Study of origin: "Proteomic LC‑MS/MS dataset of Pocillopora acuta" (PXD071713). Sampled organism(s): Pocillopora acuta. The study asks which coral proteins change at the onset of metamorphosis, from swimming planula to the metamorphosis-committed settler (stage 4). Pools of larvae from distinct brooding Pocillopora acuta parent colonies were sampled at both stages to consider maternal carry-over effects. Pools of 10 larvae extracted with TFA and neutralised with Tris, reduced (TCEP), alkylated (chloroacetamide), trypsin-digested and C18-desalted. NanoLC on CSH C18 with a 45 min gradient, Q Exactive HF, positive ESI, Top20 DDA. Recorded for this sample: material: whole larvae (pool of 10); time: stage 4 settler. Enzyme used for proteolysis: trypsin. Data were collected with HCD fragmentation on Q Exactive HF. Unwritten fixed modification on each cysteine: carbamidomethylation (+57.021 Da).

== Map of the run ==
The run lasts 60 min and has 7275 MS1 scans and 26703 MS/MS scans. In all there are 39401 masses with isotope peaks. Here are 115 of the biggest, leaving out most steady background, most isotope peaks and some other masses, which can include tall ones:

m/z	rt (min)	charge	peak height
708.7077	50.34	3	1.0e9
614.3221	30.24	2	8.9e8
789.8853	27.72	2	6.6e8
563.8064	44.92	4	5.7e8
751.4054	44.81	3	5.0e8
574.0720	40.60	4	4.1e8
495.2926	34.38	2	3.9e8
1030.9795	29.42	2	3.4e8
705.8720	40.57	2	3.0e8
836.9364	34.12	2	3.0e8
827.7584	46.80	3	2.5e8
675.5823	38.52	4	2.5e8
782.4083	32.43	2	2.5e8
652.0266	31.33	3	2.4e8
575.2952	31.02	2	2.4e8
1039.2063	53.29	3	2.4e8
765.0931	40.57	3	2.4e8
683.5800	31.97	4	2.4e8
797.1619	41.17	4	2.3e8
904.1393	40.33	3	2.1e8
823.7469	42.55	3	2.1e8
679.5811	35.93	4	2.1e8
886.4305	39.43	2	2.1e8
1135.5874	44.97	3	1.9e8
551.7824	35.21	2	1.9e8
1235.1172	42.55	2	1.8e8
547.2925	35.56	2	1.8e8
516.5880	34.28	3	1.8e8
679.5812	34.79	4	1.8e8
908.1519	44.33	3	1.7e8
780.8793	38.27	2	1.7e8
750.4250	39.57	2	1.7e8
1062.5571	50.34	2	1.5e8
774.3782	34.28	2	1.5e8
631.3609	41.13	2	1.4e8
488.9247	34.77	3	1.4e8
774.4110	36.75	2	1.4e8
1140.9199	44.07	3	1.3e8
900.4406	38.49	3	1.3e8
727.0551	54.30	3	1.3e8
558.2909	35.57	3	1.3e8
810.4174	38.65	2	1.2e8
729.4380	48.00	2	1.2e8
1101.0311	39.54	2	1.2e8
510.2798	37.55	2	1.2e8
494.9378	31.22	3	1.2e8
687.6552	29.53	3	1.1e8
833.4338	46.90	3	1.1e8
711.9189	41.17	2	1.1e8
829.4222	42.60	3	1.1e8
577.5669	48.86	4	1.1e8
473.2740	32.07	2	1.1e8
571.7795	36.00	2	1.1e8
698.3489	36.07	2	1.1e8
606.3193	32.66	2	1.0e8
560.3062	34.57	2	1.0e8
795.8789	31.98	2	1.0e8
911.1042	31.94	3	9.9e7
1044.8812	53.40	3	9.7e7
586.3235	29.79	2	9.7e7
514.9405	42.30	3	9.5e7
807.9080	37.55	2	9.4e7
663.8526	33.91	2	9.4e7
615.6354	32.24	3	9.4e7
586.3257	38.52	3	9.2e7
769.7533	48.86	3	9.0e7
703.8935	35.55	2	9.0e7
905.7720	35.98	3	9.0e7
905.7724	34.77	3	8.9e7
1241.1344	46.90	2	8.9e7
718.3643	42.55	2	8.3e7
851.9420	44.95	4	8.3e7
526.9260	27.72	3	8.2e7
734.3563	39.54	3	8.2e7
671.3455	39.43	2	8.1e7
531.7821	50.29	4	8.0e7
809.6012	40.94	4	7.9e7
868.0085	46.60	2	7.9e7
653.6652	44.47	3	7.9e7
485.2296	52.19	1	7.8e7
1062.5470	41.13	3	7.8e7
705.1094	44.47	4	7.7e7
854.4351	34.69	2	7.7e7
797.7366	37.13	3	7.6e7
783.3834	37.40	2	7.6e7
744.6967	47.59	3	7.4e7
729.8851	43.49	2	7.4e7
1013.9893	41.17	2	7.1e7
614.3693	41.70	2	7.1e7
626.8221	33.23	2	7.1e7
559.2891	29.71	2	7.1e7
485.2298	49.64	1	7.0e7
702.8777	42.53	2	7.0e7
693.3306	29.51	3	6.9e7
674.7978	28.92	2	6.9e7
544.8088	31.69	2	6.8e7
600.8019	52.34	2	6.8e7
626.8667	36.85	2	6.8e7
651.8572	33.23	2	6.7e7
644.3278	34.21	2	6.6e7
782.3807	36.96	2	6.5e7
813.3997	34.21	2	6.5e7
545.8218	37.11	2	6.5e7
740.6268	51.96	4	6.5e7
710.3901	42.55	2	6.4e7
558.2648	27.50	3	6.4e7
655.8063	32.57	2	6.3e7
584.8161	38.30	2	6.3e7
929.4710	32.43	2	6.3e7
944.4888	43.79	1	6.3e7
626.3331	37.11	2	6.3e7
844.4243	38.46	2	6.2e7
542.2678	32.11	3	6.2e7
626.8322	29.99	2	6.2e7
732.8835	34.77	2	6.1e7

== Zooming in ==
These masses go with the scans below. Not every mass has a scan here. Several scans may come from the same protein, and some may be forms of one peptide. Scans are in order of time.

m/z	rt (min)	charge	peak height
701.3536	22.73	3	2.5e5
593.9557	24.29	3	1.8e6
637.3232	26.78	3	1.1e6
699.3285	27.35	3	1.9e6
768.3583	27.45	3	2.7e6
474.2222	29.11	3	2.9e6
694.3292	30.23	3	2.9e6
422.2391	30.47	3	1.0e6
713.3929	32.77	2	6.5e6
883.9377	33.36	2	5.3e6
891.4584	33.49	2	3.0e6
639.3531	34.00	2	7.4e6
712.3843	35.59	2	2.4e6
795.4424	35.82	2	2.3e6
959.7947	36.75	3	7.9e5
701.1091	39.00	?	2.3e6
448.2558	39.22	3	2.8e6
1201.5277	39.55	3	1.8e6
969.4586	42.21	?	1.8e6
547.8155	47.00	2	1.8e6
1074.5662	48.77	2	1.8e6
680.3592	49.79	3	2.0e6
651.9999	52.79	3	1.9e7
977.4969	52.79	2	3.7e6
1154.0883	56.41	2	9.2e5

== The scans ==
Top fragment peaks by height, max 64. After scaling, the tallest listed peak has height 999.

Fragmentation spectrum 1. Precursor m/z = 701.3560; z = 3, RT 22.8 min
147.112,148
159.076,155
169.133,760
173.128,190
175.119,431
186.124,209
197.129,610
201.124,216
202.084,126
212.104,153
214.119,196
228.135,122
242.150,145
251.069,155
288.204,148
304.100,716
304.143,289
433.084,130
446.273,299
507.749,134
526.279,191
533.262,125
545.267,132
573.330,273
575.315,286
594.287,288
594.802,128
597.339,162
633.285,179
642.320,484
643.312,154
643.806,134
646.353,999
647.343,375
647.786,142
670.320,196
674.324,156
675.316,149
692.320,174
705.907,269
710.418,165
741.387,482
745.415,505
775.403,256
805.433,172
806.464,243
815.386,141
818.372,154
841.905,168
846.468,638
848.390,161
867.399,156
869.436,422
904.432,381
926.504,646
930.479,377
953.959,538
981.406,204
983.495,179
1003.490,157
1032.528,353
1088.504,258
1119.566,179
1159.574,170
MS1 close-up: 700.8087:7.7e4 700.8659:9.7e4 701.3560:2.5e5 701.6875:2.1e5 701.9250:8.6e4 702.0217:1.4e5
Best candidate: LRNEEVQNSGETVAETVAR
Chance of being right: 99%
Source protein: Elongation factor Ts, mitochondrial (pdam_00008054, A0A3M6TEA0, Pocillopora damicornis)
Annotation:
175.12	y1
446.27	y4
575.32	y5
642.32	b5
646.35	y6
670.32	b12-H2O++
741.39	b6
745.42	y7
846.47	y8
869.44	b7
983.50	b8
1032.53	y10
1119.57	y11

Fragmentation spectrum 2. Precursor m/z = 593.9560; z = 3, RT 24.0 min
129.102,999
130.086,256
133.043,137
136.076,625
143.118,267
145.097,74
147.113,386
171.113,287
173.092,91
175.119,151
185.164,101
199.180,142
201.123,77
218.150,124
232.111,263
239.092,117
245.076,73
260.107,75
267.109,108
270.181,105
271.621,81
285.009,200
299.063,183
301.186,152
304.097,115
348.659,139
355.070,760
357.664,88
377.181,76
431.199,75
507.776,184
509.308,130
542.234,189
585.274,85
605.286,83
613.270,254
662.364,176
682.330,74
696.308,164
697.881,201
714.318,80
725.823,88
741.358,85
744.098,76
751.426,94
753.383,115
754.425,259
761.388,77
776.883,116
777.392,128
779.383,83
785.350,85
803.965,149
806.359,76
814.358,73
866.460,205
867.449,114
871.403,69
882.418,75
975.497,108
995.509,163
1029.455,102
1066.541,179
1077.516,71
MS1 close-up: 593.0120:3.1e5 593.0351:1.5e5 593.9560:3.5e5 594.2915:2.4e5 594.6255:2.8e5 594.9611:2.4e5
Best candidate: HEFQATAEDELSFKK
Chance of being right: 99%
Source protein: Growth factor receptor-bound protein 2 (pdam_00010914, A0A3M6TA81, Pocillopora damicornis)
Annotation:
129.10	y1-H2O
130.09	y1-NH3
147.11	y1
267.11	b2
271.62	b4++
348.66	b6-H2O++
357.66	b6++
509.31	y4
542.23	b4
585.27	a5
613.27	b5
696.31	b6-H2O
714.32	b6
751.43	y6
785.35	b7
866.46	y7
995.51	y8
1066.54	y9

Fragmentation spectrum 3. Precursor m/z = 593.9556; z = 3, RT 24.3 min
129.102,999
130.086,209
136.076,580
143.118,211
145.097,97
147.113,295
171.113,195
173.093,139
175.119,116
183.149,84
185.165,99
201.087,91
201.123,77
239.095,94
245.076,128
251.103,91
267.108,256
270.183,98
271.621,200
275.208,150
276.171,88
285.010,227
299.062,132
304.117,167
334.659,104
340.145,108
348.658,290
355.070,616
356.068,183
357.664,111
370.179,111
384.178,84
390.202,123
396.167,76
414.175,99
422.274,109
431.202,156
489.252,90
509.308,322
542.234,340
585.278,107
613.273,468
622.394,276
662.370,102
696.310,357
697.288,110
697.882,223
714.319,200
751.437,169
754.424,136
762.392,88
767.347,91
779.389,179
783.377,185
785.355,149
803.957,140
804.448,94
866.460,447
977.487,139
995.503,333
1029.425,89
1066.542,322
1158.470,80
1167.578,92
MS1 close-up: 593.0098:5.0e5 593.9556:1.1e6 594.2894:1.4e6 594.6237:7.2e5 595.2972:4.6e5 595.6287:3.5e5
The same precursor as scan 2 and at about the same time. The peaks in common include scan 2's b6++, b7, y1, y4, y6, y7, y8 and y9.
Best candidate: HEFQATAEDELSFKK
Chance of being right: 99%
Source protein: Growth factor receptor-bound protein 2 (pdam_00010914, A0A3M6TA81, Pocillopora damicornis)
Annotation:
129.10	y1-H2O
130.09	y1-NH3
145.10	internal AT-CO
147.11	y1
173.09	internal AT
201.09	internal AE
201.12	internal LS
245.08	internal ED
267.11	b2
271.62	b4++
275.21	y2
276.17	internal FK
348.66	b6-H2O++
357.66	b6++
384.18	b7-H2O++
396.17	b3-H2O
414.18	b3
422.27	y3
489.25	y8-H2O++
509.31	y4
542.23	b4
585.28	a5
613.27	b5
622.39	y5
696.31	b6-H2O
697.29	b6-NH3
714.32	b6
751.44	y6
767.35	b7-H2O
785.36	b7
866.46	y7
977.49	y8-H2O
995.50	y8
1029.43	b9
1066.54	y9
1158.47	b10
1167.58	y10

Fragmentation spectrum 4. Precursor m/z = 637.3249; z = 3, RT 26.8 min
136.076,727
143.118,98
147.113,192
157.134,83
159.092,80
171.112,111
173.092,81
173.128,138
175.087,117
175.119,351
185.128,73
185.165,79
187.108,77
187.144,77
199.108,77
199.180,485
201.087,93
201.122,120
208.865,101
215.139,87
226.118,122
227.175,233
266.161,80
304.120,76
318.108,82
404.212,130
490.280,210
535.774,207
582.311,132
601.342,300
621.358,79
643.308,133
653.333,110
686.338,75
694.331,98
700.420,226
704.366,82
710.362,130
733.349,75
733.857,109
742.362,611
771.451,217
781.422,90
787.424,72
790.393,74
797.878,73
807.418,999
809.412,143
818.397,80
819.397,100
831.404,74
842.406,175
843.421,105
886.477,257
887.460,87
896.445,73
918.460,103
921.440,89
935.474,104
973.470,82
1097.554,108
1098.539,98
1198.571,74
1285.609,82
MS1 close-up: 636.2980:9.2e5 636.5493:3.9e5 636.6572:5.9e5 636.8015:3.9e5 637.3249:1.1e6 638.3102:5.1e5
Best candidate: LIAEPTSTSNDKYPFAR
Chance of being right: 99%
Source protein: Uncharacterized protein (pdam_00010319, A0A3M6UDA6, Pocillopora damicornis)
Annotation:
136.08	Y immonium
175.12	y1
199.18	a2
227.18	b2
490.28	y4
643.31	y11++
653.33	y5
733.35	y13-H2O++
733.86	y13-NH3++
742.36	y13++
781.42	y6
797.88	y14-H2O++
842.41	y15++
896.45	y7
1097.55	y9
1198.57	y10
1285.61	y11

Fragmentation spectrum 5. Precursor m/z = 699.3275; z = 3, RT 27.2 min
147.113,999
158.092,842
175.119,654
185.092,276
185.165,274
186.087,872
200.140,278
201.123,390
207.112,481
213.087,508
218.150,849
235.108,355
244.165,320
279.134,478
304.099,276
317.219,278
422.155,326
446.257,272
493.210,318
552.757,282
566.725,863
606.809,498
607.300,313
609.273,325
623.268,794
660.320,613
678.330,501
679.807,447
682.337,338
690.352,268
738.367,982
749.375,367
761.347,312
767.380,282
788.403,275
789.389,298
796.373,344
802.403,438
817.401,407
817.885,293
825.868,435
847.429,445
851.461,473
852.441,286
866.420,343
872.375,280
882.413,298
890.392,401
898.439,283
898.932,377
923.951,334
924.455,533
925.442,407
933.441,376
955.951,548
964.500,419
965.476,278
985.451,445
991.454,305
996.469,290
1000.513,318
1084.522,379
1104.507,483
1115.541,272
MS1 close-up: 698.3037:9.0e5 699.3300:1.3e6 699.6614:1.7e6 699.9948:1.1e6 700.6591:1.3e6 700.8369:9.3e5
Best candidate: NADFDRHEM(ox)IIYEEVAK
Chance of being right: 99%
Source protein: MAGUK p55 subfamily member 6-like (PMEA_00026945, A0AAU9XPY9, Pocillopora meandrina)
Annotation:
147.11	y1
158.09	a2
186.09	b2
200.14	y2-H2O
201.12	y2-NH3
218.15	y2
317.22	y3
422.16	internal YEE
446.26	y4
493.21	b8++
566.73	b9++
623.27	b10++
679.81	b11++
738.37	y6
761.35	b12++
767.38	y12++
825.87	b13++
851.46	y7
890.39	b14++
898.44	y14++
898.93	y14++ iso1
923.95	y15-CH4SO++
924.46	y15-CH4SO++ iso1
955.95	y15++
991.45	y16++

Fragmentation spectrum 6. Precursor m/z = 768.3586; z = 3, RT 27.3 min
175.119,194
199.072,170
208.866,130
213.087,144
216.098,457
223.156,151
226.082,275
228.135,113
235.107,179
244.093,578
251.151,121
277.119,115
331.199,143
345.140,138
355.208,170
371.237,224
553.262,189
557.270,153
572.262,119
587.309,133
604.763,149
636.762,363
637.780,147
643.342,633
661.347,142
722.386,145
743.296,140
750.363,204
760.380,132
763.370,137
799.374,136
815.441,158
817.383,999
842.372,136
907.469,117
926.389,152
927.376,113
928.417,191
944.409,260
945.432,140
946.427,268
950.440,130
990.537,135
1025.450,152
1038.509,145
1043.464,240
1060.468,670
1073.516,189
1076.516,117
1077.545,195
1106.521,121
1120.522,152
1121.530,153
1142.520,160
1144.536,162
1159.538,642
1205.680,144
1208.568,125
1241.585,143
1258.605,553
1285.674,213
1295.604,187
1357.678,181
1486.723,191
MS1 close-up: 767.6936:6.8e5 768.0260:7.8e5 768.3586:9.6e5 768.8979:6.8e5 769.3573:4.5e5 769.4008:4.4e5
Best candidate: NETGGGEGIEVVVNEPYSDHAK at M+2
Chance of being right: 99%
Source protein: Phosphatidylinositol transfer protein N-terminal domain-containing protein (pdam_00010693, A0A3M6T6X0, Pocillopora damicornis)
Annotation:
216.10	a2
226.08	b2-H2O
244.09	b2
345.14	b3
355.21	y3
557.27	y5
799.37	y7-H2O
817.38	y7
926.39	b10-H2O
927.38	b10-NH3
928.42	y8-H2O
946.43	y8
1025.45	b11-H2O
1043.46	b11
1060.47	y9
1142.52	b12
1159.54	y10
1258.61	y11
1357.68	y12
1486.72	y13

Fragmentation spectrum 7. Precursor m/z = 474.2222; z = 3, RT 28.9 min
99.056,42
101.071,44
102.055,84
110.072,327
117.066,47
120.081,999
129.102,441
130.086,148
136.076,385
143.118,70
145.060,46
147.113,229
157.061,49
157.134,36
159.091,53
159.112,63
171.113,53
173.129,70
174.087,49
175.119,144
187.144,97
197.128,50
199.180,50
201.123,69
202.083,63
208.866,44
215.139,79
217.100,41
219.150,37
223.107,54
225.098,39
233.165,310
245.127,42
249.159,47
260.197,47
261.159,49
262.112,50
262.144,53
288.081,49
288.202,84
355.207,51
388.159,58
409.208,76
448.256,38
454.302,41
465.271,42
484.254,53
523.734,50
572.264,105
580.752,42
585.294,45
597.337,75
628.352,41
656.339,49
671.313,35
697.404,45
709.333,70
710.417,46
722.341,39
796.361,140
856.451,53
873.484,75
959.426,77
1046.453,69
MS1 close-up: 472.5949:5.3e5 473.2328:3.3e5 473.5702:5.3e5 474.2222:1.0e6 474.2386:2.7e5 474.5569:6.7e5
Best candidate: LFNSYSHYFDK
Chance of being right: 99%
Source protein: MAGUK p55 subfamily member 6-like (PMEA_00026945, A0AAU9XPY9, Pocillopora meandrina)
Annotation:
110.07	H immonium
120.08	F immonium
129.10	y1-H2O
130.09	y1-NH3
136.08	Y immonium
147.11	y1
174.09	internal NS-CO
202.08	internal NS
225.10	internal SH
233.17	a2
261.16	b2
262.14	y2
388.16	internal YSH
409.21	y3
523.73	y8++
572.26	y4
580.75	y9++
709.33	y5
796.36	y6
959.43	y7
1046.45	y8

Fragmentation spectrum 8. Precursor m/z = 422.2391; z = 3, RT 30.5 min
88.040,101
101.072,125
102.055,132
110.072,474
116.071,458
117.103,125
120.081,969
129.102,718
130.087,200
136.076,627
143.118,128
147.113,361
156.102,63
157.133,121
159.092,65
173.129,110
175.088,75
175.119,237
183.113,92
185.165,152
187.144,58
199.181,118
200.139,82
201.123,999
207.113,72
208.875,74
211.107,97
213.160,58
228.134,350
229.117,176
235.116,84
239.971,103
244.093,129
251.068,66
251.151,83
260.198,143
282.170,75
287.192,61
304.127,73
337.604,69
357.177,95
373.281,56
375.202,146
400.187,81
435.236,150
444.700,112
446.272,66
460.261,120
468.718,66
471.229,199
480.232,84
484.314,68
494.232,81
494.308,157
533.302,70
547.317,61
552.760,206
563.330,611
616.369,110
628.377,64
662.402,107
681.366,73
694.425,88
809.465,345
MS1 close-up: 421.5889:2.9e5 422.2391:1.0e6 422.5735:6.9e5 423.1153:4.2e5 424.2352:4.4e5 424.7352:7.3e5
Best candidate: DIVQFVPYRK
Chance of being right: 99%
Source protein: VWFA domain-containing protein (pdam_00015801, A0A3M6UCJ1, Pocillopora damicornis)
Annotation:
88.04	a1
101.07	Q immonium
120.08	F immonium
129.10	y1-H2O
130.09	y1-NH3
136.08	Y immonium
147.11	y1
185.17	internal IV-CO
200.14	internal VQ-CO
201.12	a2
211.11	b2-H2O
213.16	internal IV
228.13	internal VQ
229.12	b2
282.17	y4++
375.20	internal VQF
563.33	y4
662.40	y5
809.47	y6

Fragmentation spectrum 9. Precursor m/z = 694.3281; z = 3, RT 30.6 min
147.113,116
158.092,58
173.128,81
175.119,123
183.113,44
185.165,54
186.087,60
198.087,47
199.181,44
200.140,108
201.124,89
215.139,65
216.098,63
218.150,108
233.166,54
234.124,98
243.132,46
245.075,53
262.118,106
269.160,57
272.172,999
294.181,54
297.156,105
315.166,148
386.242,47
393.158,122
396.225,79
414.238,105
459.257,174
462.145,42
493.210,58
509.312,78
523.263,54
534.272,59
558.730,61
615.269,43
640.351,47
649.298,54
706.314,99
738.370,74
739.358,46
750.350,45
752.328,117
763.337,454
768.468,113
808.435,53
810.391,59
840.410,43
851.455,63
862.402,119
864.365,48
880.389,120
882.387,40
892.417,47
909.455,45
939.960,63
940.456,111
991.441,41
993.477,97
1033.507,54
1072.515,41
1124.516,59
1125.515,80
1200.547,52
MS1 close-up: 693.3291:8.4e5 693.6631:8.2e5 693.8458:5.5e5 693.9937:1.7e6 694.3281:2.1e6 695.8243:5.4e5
Best candidate: NADFDRHEMIIYEEVAK at M+1
Chance of being right: 90%
Source protein: MAGUK p55 subfamily member 6-like (PMEA_00026945, A0AAU9XPY9, Pocillopora meandrina)
Annotation:
147.11	y1
158.09	a2
186.09	b2
200.14	y2-H2O
201.12	y2-NH3
218.15	y2
493.21	b8++
558.73	b9++
615.27	b10++
738.37	y6
851.46	y7
882.39	b14++

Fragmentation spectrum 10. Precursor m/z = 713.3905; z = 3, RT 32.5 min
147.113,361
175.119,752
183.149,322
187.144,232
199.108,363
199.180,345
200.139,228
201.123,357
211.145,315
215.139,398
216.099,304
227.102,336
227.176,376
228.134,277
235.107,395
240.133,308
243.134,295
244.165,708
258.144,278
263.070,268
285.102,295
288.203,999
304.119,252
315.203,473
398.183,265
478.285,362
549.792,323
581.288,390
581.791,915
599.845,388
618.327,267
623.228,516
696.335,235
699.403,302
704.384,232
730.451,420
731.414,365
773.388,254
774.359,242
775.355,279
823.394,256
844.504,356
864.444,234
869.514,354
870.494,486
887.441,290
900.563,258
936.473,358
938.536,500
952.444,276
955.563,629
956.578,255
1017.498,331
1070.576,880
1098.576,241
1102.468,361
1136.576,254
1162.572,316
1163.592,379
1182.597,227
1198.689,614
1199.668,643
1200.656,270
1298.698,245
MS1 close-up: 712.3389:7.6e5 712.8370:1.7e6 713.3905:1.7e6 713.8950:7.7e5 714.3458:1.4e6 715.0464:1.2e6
Best candidate: M(ox)HLGVSVVVEDPEKLEAIR at M+1
Chance of being right: 50%
Source protein: T-complex protein 1 subunit alpha (pdam_00013600, A0A3M6U269, Pocillopora damicornis), if the peptide is right
Annotation:
175.12	y1
285.10	b2
288.20	y2
398.18	b3
478.29	y8++
870.49	y16++
938.54	y8-NH3
955.56	y8
1070.58	y9
1182.60	b11
1298.70	y11

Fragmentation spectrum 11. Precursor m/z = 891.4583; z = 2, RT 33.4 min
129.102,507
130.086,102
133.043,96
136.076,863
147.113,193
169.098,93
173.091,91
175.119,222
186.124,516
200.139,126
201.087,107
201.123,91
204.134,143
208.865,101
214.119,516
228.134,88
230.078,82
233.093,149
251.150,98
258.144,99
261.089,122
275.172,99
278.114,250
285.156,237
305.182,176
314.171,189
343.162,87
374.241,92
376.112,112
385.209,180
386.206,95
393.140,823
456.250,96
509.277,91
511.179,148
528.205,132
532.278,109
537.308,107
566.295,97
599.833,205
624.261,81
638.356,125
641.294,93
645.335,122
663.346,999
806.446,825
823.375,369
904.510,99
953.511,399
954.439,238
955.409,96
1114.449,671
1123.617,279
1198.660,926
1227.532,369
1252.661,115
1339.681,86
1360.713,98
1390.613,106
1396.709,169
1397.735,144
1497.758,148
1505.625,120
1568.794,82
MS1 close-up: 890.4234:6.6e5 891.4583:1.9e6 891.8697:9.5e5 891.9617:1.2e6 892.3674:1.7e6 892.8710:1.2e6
Best candidate: NVATGSEGLFPATYVQK
Chance of being right: 99%
Source protein: Growth factor receptor-bound protein 2 (pdam_00010914, A0A3M6TA81, Pocillopora damicornis)
Annotation:
129.10	y1-H2O
130.09	y1-NH3
136.08	Y immonium
147.11	y1
186.12	a2
214.12	b2
258.14	y2-NH3
275.17	y2
285.16	b3
374.24	y3
386.21	b4
532.28	internal PATYV
537.31	y4
638.36	y5
641.29	b7-H2O
806.45	y7
953.51	y8
1123.62	y10
1252.66	y11
1339.68	y12
1396.71	y13
1497.76	y14
1568.79	y15
Apparently also in the isolation window: YNDYLCMCPGGFTGK/2 at m/z 891.87, with y2 204.13, b2 278.11, y3 305.18, b3 393.14, y6 566.30, y7 663.35, y8 823.38, y10 1114.45, y11 1227.53, y13 1505.63

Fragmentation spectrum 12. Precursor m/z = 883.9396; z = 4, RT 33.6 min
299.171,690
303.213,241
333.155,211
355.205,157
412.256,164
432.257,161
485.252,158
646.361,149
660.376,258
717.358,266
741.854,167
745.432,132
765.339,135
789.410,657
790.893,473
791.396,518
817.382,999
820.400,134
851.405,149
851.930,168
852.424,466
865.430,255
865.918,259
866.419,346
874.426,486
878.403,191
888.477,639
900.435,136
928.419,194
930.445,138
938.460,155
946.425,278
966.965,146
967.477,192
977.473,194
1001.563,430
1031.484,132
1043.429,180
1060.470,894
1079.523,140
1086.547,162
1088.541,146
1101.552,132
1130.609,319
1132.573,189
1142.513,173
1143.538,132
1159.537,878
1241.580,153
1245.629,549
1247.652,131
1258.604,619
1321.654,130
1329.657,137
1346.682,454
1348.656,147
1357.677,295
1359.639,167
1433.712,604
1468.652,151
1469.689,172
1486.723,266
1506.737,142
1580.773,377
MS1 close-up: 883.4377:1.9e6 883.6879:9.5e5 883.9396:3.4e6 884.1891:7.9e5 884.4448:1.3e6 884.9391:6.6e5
Best candidate: IGQLYAVAEASKNETGGGEGIEVVVNEPYSDHAK at M+1
Chance of being right: 85%
Source protein: Phosphatidylinositol transfer protein N-terminal domain-containing protein (pdam_00010693, A0A3M6T6X0, Pocillopora damicornis)
Annotation:
299.17	b3
355.21	y3
412.26	b4
646.36	b6
745.43	b7
791.40	y14-H2O++
817.38	y7
820.40	y15-NH3++
865.43	b18-NH3++
928.42	y8-H2O
938.46	b19++
946.43	y8
966.97	b20++
1043.43	y9-NH3
1060.47	y9
1079.52	b22-NH3++
1086.55	b11-NH3
1142.51	y10-NH3
1159.54	y10
1241.58	y11-NH3
1258.60	y11
1357.68	y12
1469.69	y13-NH3
1486.72	y13

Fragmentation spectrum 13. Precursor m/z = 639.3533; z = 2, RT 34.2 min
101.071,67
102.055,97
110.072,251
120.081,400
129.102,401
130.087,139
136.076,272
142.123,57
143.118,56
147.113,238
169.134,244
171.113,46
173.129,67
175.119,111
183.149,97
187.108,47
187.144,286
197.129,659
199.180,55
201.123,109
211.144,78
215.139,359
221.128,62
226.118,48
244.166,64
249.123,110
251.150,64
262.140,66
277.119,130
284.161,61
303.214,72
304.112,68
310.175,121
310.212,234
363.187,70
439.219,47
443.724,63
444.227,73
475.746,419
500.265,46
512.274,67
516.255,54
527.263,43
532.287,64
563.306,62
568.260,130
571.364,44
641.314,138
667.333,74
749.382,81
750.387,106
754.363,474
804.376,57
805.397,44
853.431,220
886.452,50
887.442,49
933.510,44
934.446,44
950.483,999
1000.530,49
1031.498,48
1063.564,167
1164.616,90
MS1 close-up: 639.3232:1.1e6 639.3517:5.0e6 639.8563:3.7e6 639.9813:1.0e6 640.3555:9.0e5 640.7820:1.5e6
Best candidate: ITLPVSVEEYK
Chance of being right: 99%
Source protein: Phosphatidylinositol transfer protein N-terminal domain-containing protein (pdam_00010693, A0A3M6T6X0, Pocillopora damicornis)
Annotation:
102.06	E immonium
129.10	y1-H2O
130.09	y1-NH3
136.08	Y immonium
147.11	y1
183.15	internal LP-CO
187.11	internal VS
187.14	a2
197.13	b2-H2O
211.14	internal LP
215.14	b2
284.16	internal PVS
310.18	y2
310.21	b3-H2O
439.22	y3
475.75	y8++
512.27	internal PVSVE
532.29	y9++
568.26	y4
641.31	internal PVSVEE
667.33	y5
754.36	y6
853.43	y7
950.48	y8
1063.56	y9
1164.62	y10

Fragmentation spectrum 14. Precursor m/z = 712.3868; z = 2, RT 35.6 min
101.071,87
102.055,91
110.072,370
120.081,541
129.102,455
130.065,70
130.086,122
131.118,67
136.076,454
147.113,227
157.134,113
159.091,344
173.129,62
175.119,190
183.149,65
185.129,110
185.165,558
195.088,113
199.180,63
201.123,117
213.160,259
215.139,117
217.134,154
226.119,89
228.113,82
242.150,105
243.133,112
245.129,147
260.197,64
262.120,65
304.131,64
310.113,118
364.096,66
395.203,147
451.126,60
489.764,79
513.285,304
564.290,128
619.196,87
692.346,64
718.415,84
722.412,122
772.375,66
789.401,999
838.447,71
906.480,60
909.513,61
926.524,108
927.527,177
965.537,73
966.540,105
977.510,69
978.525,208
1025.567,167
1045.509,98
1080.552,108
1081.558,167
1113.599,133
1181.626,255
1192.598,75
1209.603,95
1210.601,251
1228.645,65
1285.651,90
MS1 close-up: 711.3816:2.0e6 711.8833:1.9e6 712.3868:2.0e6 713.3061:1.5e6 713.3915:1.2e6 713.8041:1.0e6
Best candidate: ALFNPYGSIVNTK
Chance of being right: 90%
Source protein: RRM domain-containing protein (pdam_00006641, A0A3M6TKV9, Pocillopora damicornis)
Annotation:
120.08	F immonium
129.10	y1-H2O
130.09	y1-NH3
136.08	Y immonium
147.11	y1
157.13	a2
185.13	b2
489.76	y9++
718.42	y7
978.53	y9

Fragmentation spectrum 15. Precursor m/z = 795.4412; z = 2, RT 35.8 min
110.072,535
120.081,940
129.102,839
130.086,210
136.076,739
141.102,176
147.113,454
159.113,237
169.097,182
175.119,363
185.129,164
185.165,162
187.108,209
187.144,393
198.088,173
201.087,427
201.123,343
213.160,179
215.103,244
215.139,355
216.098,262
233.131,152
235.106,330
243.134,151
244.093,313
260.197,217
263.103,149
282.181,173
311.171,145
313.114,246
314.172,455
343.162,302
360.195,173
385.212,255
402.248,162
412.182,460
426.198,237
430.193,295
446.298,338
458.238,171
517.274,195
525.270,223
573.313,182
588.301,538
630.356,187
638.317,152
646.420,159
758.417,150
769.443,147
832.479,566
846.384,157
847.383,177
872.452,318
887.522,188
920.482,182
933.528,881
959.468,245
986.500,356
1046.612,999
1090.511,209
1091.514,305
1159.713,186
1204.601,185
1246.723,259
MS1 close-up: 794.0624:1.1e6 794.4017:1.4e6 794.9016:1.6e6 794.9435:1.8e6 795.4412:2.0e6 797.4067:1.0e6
Best candidate: VDQSILTGESISVIK at M+1
Chance of being right: 90%
Annotation:
129.10	y1-H2O
130.09	y1-NH3
147.11	y1
187.11	a2
215.10	b2
260.20	y2
343.16	b3
412.18	b4-H2O
430.19	b4
446.30	y4
525.27	b5-H2O
646.42	y6
832.48	y8
933.53	y9
1046.61	y10
1246.72	y12

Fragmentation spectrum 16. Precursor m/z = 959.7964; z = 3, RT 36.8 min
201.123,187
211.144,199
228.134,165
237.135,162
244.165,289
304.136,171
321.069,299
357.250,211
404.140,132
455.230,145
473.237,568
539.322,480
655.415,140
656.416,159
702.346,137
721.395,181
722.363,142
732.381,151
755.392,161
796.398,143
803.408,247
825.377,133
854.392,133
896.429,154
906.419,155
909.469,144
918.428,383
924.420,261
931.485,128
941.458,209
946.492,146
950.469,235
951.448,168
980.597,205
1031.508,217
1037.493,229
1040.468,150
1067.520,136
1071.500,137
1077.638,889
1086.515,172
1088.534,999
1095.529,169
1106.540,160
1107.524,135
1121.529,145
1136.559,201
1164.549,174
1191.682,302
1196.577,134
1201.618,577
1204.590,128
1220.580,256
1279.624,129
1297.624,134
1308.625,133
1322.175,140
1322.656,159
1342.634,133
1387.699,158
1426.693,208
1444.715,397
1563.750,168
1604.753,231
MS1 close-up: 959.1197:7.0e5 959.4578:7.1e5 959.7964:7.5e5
Best candidate: AHGGSAQESVLVDGYALNCTIASQAMPK at M+2
Chance of being right: 90%
Source protein: T-complex protein 1 subunit alpha (pdam_00013600, A0A3M6U269, Pocillopora damicornis)
Annotation:
244.17	y2
732.38	y7
896.43	a10
906.42	b10-H2O
924.42	b10
946.49	y9
1037.49	b11
1088.53	y10-H2O
1106.54	y10
1136.56	b12
1220.58	y11
1308.63	b14

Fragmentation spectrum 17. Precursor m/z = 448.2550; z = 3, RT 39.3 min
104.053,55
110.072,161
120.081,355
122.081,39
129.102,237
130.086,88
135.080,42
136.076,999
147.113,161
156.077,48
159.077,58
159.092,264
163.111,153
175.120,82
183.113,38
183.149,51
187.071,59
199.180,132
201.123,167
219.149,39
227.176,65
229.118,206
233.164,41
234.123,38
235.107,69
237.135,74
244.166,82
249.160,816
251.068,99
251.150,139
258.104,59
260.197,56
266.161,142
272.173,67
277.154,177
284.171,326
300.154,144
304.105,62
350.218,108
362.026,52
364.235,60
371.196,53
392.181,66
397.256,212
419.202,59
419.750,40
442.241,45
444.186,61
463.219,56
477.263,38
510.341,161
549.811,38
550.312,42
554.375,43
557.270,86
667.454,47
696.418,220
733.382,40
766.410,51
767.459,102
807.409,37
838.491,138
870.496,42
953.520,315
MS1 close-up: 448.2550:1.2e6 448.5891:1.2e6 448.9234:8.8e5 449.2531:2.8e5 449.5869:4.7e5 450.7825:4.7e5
Best candidate: LYIDAAWIIHK
Chance of being right: 99%
Source protein: Uncharacterized protein (pdam_00010319, A0A3M6UDA6, Pocillopora damicornis)
Annotation:
110.07	H immonium
129.10	y1-H2O
130.09	y1-NH3
136.08	Y immonium
147.11	y1
159.08	internal DA-CO
159.09	W immonium
187.07	internal DA
199.18	internal II-CO
201.12	internal ID-CO
227.18	internal II
229.12	internal ID
249.16	a2
251.15	internal IH
266.16	y2-H2O
277.15	b2
284.17	y2
300.15	internal IDA
364.24	internal IIH
392.18	internal YID
397.26	y3
419.75	y7++
442.24	internal AAWI
444.19	internal DAAW
463.22	internal YIDA
477.26	y8++
510.34	y4
550.31	internal WIIH
696.42	y5
767.46	y6
838.49	y7
953.52	y8

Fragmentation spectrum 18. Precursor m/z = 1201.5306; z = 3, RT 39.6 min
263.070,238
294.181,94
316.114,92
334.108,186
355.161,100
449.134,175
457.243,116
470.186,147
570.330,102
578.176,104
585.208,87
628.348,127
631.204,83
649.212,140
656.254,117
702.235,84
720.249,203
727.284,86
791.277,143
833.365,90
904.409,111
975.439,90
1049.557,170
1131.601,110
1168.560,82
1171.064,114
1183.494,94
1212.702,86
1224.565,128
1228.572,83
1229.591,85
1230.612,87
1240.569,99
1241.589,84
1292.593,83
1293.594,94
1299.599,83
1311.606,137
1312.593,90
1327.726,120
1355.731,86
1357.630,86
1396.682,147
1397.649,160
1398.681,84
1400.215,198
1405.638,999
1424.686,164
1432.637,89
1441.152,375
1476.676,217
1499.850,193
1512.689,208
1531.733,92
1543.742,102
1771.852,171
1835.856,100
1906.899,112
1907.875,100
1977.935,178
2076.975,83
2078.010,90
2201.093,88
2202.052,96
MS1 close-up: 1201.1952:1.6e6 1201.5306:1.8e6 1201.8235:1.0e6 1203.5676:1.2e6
Best candidate: DM(ox)ADEAAAPEQDTYVAAYEFRPEEEGELYFK at M+2
Chance of being right: 99%
Source protein: Growth factor receptor-bound protein 2 (pdam_00010914, A0A3M6TA81, Pocillopora damicornis)
Annotation:
263.07	b2
294.18	y2
316.11	internal ADE
334.11	b3
355.16	internal PEQ
449.13	b4
457.24	y3
470.19	internal PEQD
570.33	y4
578.18	b5
631.20	b6-H2O
649.21	b6
656.25	b7-CH4SO
702.24	b7-H2O
720.25	b7
727.28	b8-CH4SO
791.28	b8
1171.06	y19++
1228.57	y20++
1240.57	y10
1292.59	y21++
1396.68	y11
1405.64	y23++
1432.64	y24-NH3++
1441.15	y24++
1476.68	y25++
1543.74	y12
1835.86	y14
1906.90	y15
1977.94	y16
2076.98	y17

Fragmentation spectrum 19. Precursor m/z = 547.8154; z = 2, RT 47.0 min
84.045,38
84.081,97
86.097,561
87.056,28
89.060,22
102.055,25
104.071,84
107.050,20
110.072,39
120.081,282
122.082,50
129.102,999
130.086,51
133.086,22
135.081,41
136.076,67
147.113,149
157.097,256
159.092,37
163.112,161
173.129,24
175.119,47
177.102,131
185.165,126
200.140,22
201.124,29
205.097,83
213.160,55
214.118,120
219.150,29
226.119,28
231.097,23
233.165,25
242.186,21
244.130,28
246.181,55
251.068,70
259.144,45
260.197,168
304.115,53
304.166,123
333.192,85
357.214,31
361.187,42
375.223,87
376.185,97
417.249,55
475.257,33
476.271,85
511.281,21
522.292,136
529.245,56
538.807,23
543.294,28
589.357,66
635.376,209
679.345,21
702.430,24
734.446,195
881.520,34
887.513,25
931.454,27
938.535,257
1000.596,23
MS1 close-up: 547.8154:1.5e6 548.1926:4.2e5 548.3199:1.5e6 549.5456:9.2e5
Best candidate: GVGFVLFDLK
Chance of being right: 99%
Source protein: RRM domain-containing protein (pdam_00006641, A0A3M6TKV9, Pocillopora damicornis)
Annotation:
84.08	K-NH3 immonium
86.10	L/I immonium
120.08	F immonium
129.10	a2
130.09	y1-NH3
147.11	y1
157.10	b2
177.10	internal GF-CO
185.17	internal VL-CO
205.10	internal GF
213.16	internal VL
214.12	b3
242.19	y2-H2O
260.20	y2
304.17	internal VGF
333.19	a4
357.21	y3-H2O
361.19	b4
375.22	y3
376.19	internal LFD
417.25	internal GFVL
475.26	internal VLFD
522.29	y4
538.81	p-H2O++
635.38	y5
734.45	y6
881.52	y7
938.54	y8

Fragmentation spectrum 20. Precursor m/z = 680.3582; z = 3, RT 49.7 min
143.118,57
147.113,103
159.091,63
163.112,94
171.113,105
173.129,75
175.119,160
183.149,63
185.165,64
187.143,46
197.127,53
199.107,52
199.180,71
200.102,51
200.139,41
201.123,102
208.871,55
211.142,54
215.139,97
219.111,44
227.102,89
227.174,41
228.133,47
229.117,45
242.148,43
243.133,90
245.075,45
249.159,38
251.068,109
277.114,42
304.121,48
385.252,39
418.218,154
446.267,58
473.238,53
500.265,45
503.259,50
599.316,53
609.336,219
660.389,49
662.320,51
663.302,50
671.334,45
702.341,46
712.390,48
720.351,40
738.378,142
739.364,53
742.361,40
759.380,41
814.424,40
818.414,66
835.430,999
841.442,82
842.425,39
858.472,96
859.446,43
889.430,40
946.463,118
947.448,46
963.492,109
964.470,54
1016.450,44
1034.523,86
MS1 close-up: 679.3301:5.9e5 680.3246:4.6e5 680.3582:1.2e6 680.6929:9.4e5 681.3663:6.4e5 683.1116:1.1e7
Best candidate: VAANFLLEFAQPEYSALR
Chance of being right: 99%
Source protein: WSC domain-containing protein (pdam_00010553, A0A3M6V5A4, Pocillopora damicornis)
Annotation:
143.12	a2
171.11	b2
175.12	y1
199.11	internal PE-CO
199.18	internal LL-CO
200.10	internal AQ
215.14	internal LE-CO
219.11	internal FA
227.10	internal PE
227.17	internal LL
242.15	b3
243.13	internal LE
418.22	y7++
446.27	y4
473.24	y8-H2O++
503.26	b5
599.32	b6-NH3
609.34	y5
738.38	y6
818.41	y7-NH3
835.43	y7
841.44	b8-NH3
858.47	b8
946.46	y8-NH3
963.49	y8
1034.52	y9

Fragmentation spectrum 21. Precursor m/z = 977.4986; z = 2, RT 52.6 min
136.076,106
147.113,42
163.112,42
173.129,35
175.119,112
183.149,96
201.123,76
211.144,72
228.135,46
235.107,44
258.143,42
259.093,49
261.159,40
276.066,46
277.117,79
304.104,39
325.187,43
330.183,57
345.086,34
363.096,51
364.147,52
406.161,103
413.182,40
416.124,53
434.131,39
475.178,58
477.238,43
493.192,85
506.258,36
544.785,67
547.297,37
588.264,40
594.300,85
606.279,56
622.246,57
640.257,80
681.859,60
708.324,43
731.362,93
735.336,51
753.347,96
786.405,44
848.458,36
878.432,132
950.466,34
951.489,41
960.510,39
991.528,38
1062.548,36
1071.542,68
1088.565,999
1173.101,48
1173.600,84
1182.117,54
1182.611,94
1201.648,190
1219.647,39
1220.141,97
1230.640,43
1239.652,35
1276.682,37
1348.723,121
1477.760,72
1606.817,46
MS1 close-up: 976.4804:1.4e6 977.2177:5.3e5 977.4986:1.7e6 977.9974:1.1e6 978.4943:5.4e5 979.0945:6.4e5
Best candidate: ISFEEFLPIFHSFGQR
Chance of being right: 99%
Source protein: EF-hand domain-containing protein (pdam_00015538, A0A3M6UFX6, Pocillopora damicornis)
Annotation:
173.13	a2
175.12	y1
183.15	internal LP-CO
201.12	b2
211.14	internal LP
235.11	internal SF
259.09	internal EE
261.16	internal FL
277.12	internal FE
330.18	b3-H2O
406.16	internal FEE
477.24	b4
493.19	internal SFEE
544.79	y9++
588.26	b5-H2O
594.30	y5
606.28	b5
731.36	y6
735.34	b6-H2O
753.35	b6
878.43	y7
991.53	y8
1071.54	y9-NH3
1088.57	y9
1201.65	y10
1348.72	y11
1477.76	y12
1606.82	y13

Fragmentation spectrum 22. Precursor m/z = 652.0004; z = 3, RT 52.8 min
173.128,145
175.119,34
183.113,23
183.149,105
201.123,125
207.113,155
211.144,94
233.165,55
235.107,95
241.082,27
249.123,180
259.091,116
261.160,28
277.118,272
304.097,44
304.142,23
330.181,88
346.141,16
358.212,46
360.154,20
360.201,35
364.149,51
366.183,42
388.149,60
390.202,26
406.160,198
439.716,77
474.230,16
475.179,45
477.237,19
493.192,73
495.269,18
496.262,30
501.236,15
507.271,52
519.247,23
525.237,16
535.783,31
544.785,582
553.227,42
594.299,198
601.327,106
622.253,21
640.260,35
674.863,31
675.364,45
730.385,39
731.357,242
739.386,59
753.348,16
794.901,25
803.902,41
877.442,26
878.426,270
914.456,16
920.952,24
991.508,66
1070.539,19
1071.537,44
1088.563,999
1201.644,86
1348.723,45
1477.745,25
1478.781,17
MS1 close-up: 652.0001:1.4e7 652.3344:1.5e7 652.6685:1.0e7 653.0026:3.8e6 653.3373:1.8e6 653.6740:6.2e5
The same neutral mass as scan 21, at another charge and at about the same time. Recurring here: that scan's y6, y7, y8, y9, y9++, y10, y11 and y12.
Best candidate: ISFEEFLPIFHSFGQR
Chance of being right: 99%
Source protein: EF-hand domain-containing protein (pdam_00015538, A0A3M6UFX6, Pocillopora damicornis)
Annotation:
173.13	a2
175.12	y1
183.11	b2-H2O
183.15	internal LP-CO
201.12	b2
207.11	internal SF-CO
211.14	internal LP
233.17	internal FL-CO
235.11	internal SF
241.08	internal EE-H2O
249.12	internal FE-CO
259.09	internal EE
261.16	internal FL
277.12	internal FE
330.18	b3-H2O
346.14	internal SFE-H2O
358.21	internal FLP
360.20	y3
364.15	internal SFE
366.18	y6++
388.15	internal FEE-H2O
390.20	internal EFL
406.16	internal FEE
439.72	y7++
477.24	b4
493.19	internal SFEE
495.27	internal PIFH
496.26	y8++
507.27	y4
519.25	internal EEFL
535.78	y9-H2O++
544.79	y9++
553.23	internal FEEF
594.30	y5
601.33	y10++
674.86	y11++
675.36	y11++ iso1
730.39	y12-H2O++
731.36	y6
739.39	y12++
753.35	b6
794.90	y13-H2O++
803.90	y13++
877.44	y14++
878.43	y7
920.95	y15++
991.51	y8
1070.54	y9-H2O
1071.54	y9-NH3
1088.56	y9
1201.64	y10
1348.72	y11
1477.75	y12

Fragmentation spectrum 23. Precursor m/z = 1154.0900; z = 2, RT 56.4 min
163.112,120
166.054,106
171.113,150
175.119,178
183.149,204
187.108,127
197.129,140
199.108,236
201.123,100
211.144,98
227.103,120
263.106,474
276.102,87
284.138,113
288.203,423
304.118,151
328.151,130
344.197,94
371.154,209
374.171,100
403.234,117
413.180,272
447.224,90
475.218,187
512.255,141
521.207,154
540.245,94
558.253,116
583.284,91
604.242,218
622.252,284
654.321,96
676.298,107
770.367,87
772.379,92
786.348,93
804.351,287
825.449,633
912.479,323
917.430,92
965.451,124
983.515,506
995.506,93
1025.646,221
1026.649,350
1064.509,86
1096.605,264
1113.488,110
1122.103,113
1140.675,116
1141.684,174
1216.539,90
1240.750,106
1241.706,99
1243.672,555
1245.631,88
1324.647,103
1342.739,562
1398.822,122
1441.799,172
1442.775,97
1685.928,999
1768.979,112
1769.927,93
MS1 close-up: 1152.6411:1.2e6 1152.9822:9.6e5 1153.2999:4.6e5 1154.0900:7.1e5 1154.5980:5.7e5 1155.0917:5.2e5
Best candidate: TPEFM(ox)PFVVFIASPPIDDLR
Chance of being right: 99%
Source protein: MAGUK p55 subfamily member 6-like (PMEA_00026945, A0AAU9XPY9, Pocillopora meandrina)
Annotation:
171.11	a2
175.12	y1
183.15	internal PI-CO
199.11	b2
211.14	internal PI
227.10	internal PE
288.20	y2
328.15	b3
344.20	internal PFV
374.17	internal PEF
403.23	y3
447.22	a4
475.22	b4
521.21	internal PEFM(ox)
558.25	b5-CH4SO
604.24	b5-H2O
622.25	b5
825.45	y7
912.48	y8
965.45	b8
983.52	y9
1064.51	b9
1096.61	y10
1243.67	y11
1324.65	b11
1342.74	y12
1441.80	y13
1685.93	y15

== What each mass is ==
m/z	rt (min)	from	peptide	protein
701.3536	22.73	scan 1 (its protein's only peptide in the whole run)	LRNEEVQNSGETVAETVAR	Elongation factor Ts, mitochondrial (A0A3M6TEA0) (rests on one peptide)
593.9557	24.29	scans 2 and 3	HEFQATAEDELSFKK	Growth factor receptor-bound protein 2 (A0A3M6TA81)
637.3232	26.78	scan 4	LIAEPTSTSNDKYPFAR	Uncharacterized protein (A0A3M6UDA6)
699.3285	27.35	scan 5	NADFDRHEM(ox)IIYEEVAK	MAGUK p55 subfamily member 6-like (A0AAU9XPY9)
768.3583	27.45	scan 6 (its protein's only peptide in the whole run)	NETGGGEGIEVVVNEPYSDHAK at M+2	Phosphatidylinositol transfer protein N-terminal domain-containing protein (A0A3M6T6X0) (rests on one peptide)
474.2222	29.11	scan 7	LFNSYSHYFDK	MAGUK p55 subfamily member 6-like (A0AAU9XPY9)
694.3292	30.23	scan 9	NADFDRHEMIIYEEVAK at M+1	MAGUK p55 subfamily member 6-like (A0AAU9XPY9)
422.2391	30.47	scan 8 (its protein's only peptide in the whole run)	DIVQFVPYRK	VWFA domain-containing protein (A0A3M6UCJ1) (rests on one peptide)
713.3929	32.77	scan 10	M(ox)HLGVSVVVEDPEKLEAIR at M+1 (uncertain)	T-complex protein 1 subunit alpha (A0A3M6U269), if the peptide is right
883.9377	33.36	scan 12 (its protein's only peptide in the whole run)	IGQLYAVAEASKNETGGGEGIEVVVNEPYSDHAK at M+1	Phosphatidylinositol transfer protein N-terminal domain-containing protein (A0A3M6T6X0) (rests on one peptide)
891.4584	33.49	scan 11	NVATGSEGLFPATYVQK	Growth factor receptor-bound protein 2 (A0A3M6TA81)
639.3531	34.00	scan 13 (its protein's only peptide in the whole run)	ITLPVSVEEYK	Phosphatidylinositol transfer protein N-terminal domain-containing protein (A0A3M6T6X0) (rests on one peptide)
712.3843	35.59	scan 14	ALFNPYGSIVNTK	RRM domain-containing protein (A0A3M6TKV9)
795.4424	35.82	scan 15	VDQSILTGESISVIK at M+1	-
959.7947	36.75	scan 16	AHGGSAQESVLVDGYALNCTIASQAMPK at M+2	T-complex protein 1 subunit alpha (A0A3M6U269)
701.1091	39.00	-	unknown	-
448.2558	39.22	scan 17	LYIDAAWIIHK	Uncharacterized protein (A0A3M6UDA6)
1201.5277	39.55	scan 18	DM(ox)ADEAAAPEQDTYVAAYEFRPEEEGELYFK at M+2	Growth factor receptor-bound protein 2 (A0A3M6TA81)
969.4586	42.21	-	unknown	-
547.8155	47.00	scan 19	GVGFVLFDLK	RRM domain-containing protein (A0A3M6TKV9)
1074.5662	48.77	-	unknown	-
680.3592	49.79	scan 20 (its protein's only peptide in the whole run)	VAANFLLEFAQPEYSALR	WSC domain-containing protein (A0A3M6V5A4) (rests on one peptide)
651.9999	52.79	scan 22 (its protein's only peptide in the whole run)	ISFEEFLPIFHSFGQR	EF-hand domain-containing protein (A0A3M6UFX6) (rests on one peptide)
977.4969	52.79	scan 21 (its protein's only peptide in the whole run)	ISFEEFLPIFHSFGQR	EF-hand domain-containing protein (A0A3M6UFX6) (rests on one peptide)
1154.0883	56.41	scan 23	TPEFM(ox)PFVVFIASPPIDDLR	MAGUK p55 subfamily member 6-like (A0AAU9XPY9)

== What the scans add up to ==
- Scans 2, 3, 11 and 18: 3 peptides of Growth factor receptor-bound protein 2 (pdam_00010914, A0A3M6TA81, Pocillopora damicornis). These scans cover residues 7-21, 150-180 and 200-216 of its 218 residues.
- Scans 4 and 17: 2 peptides of Uncharacterized protein (pdam_00010319, A0A3M6UDA6, Pocillopora damicornis). These scans cover residues 64-80 and 130-140 of its 279 residues.
- Scans 5, 7, 9 and 23: 3 peptides of MAGUK p55 subfamily member 6-like (PMEA_00026945, A0AAU9XPY9, Pocillopora meandrina). These scans cover residues 328-344, 458-477 and 508-518 of its 552 residues.
- Scans 6, 12 and 13: 3 peptides of Phosphatidylinositol transfer protein N-terminal domain-containing protein (pdam_00010693, A0A3M6T6X0, Pocillopora damicornis). These scans cover residues 8-52 of its 215 residues.
- Scans 14 and 19: 2 peptides of RRM domain-containing protein (pdam_00006641, A0A3M6TKV9, Pocillopora damicornis). These scans cover residues 118-130 and 142-151 of its 327 residues.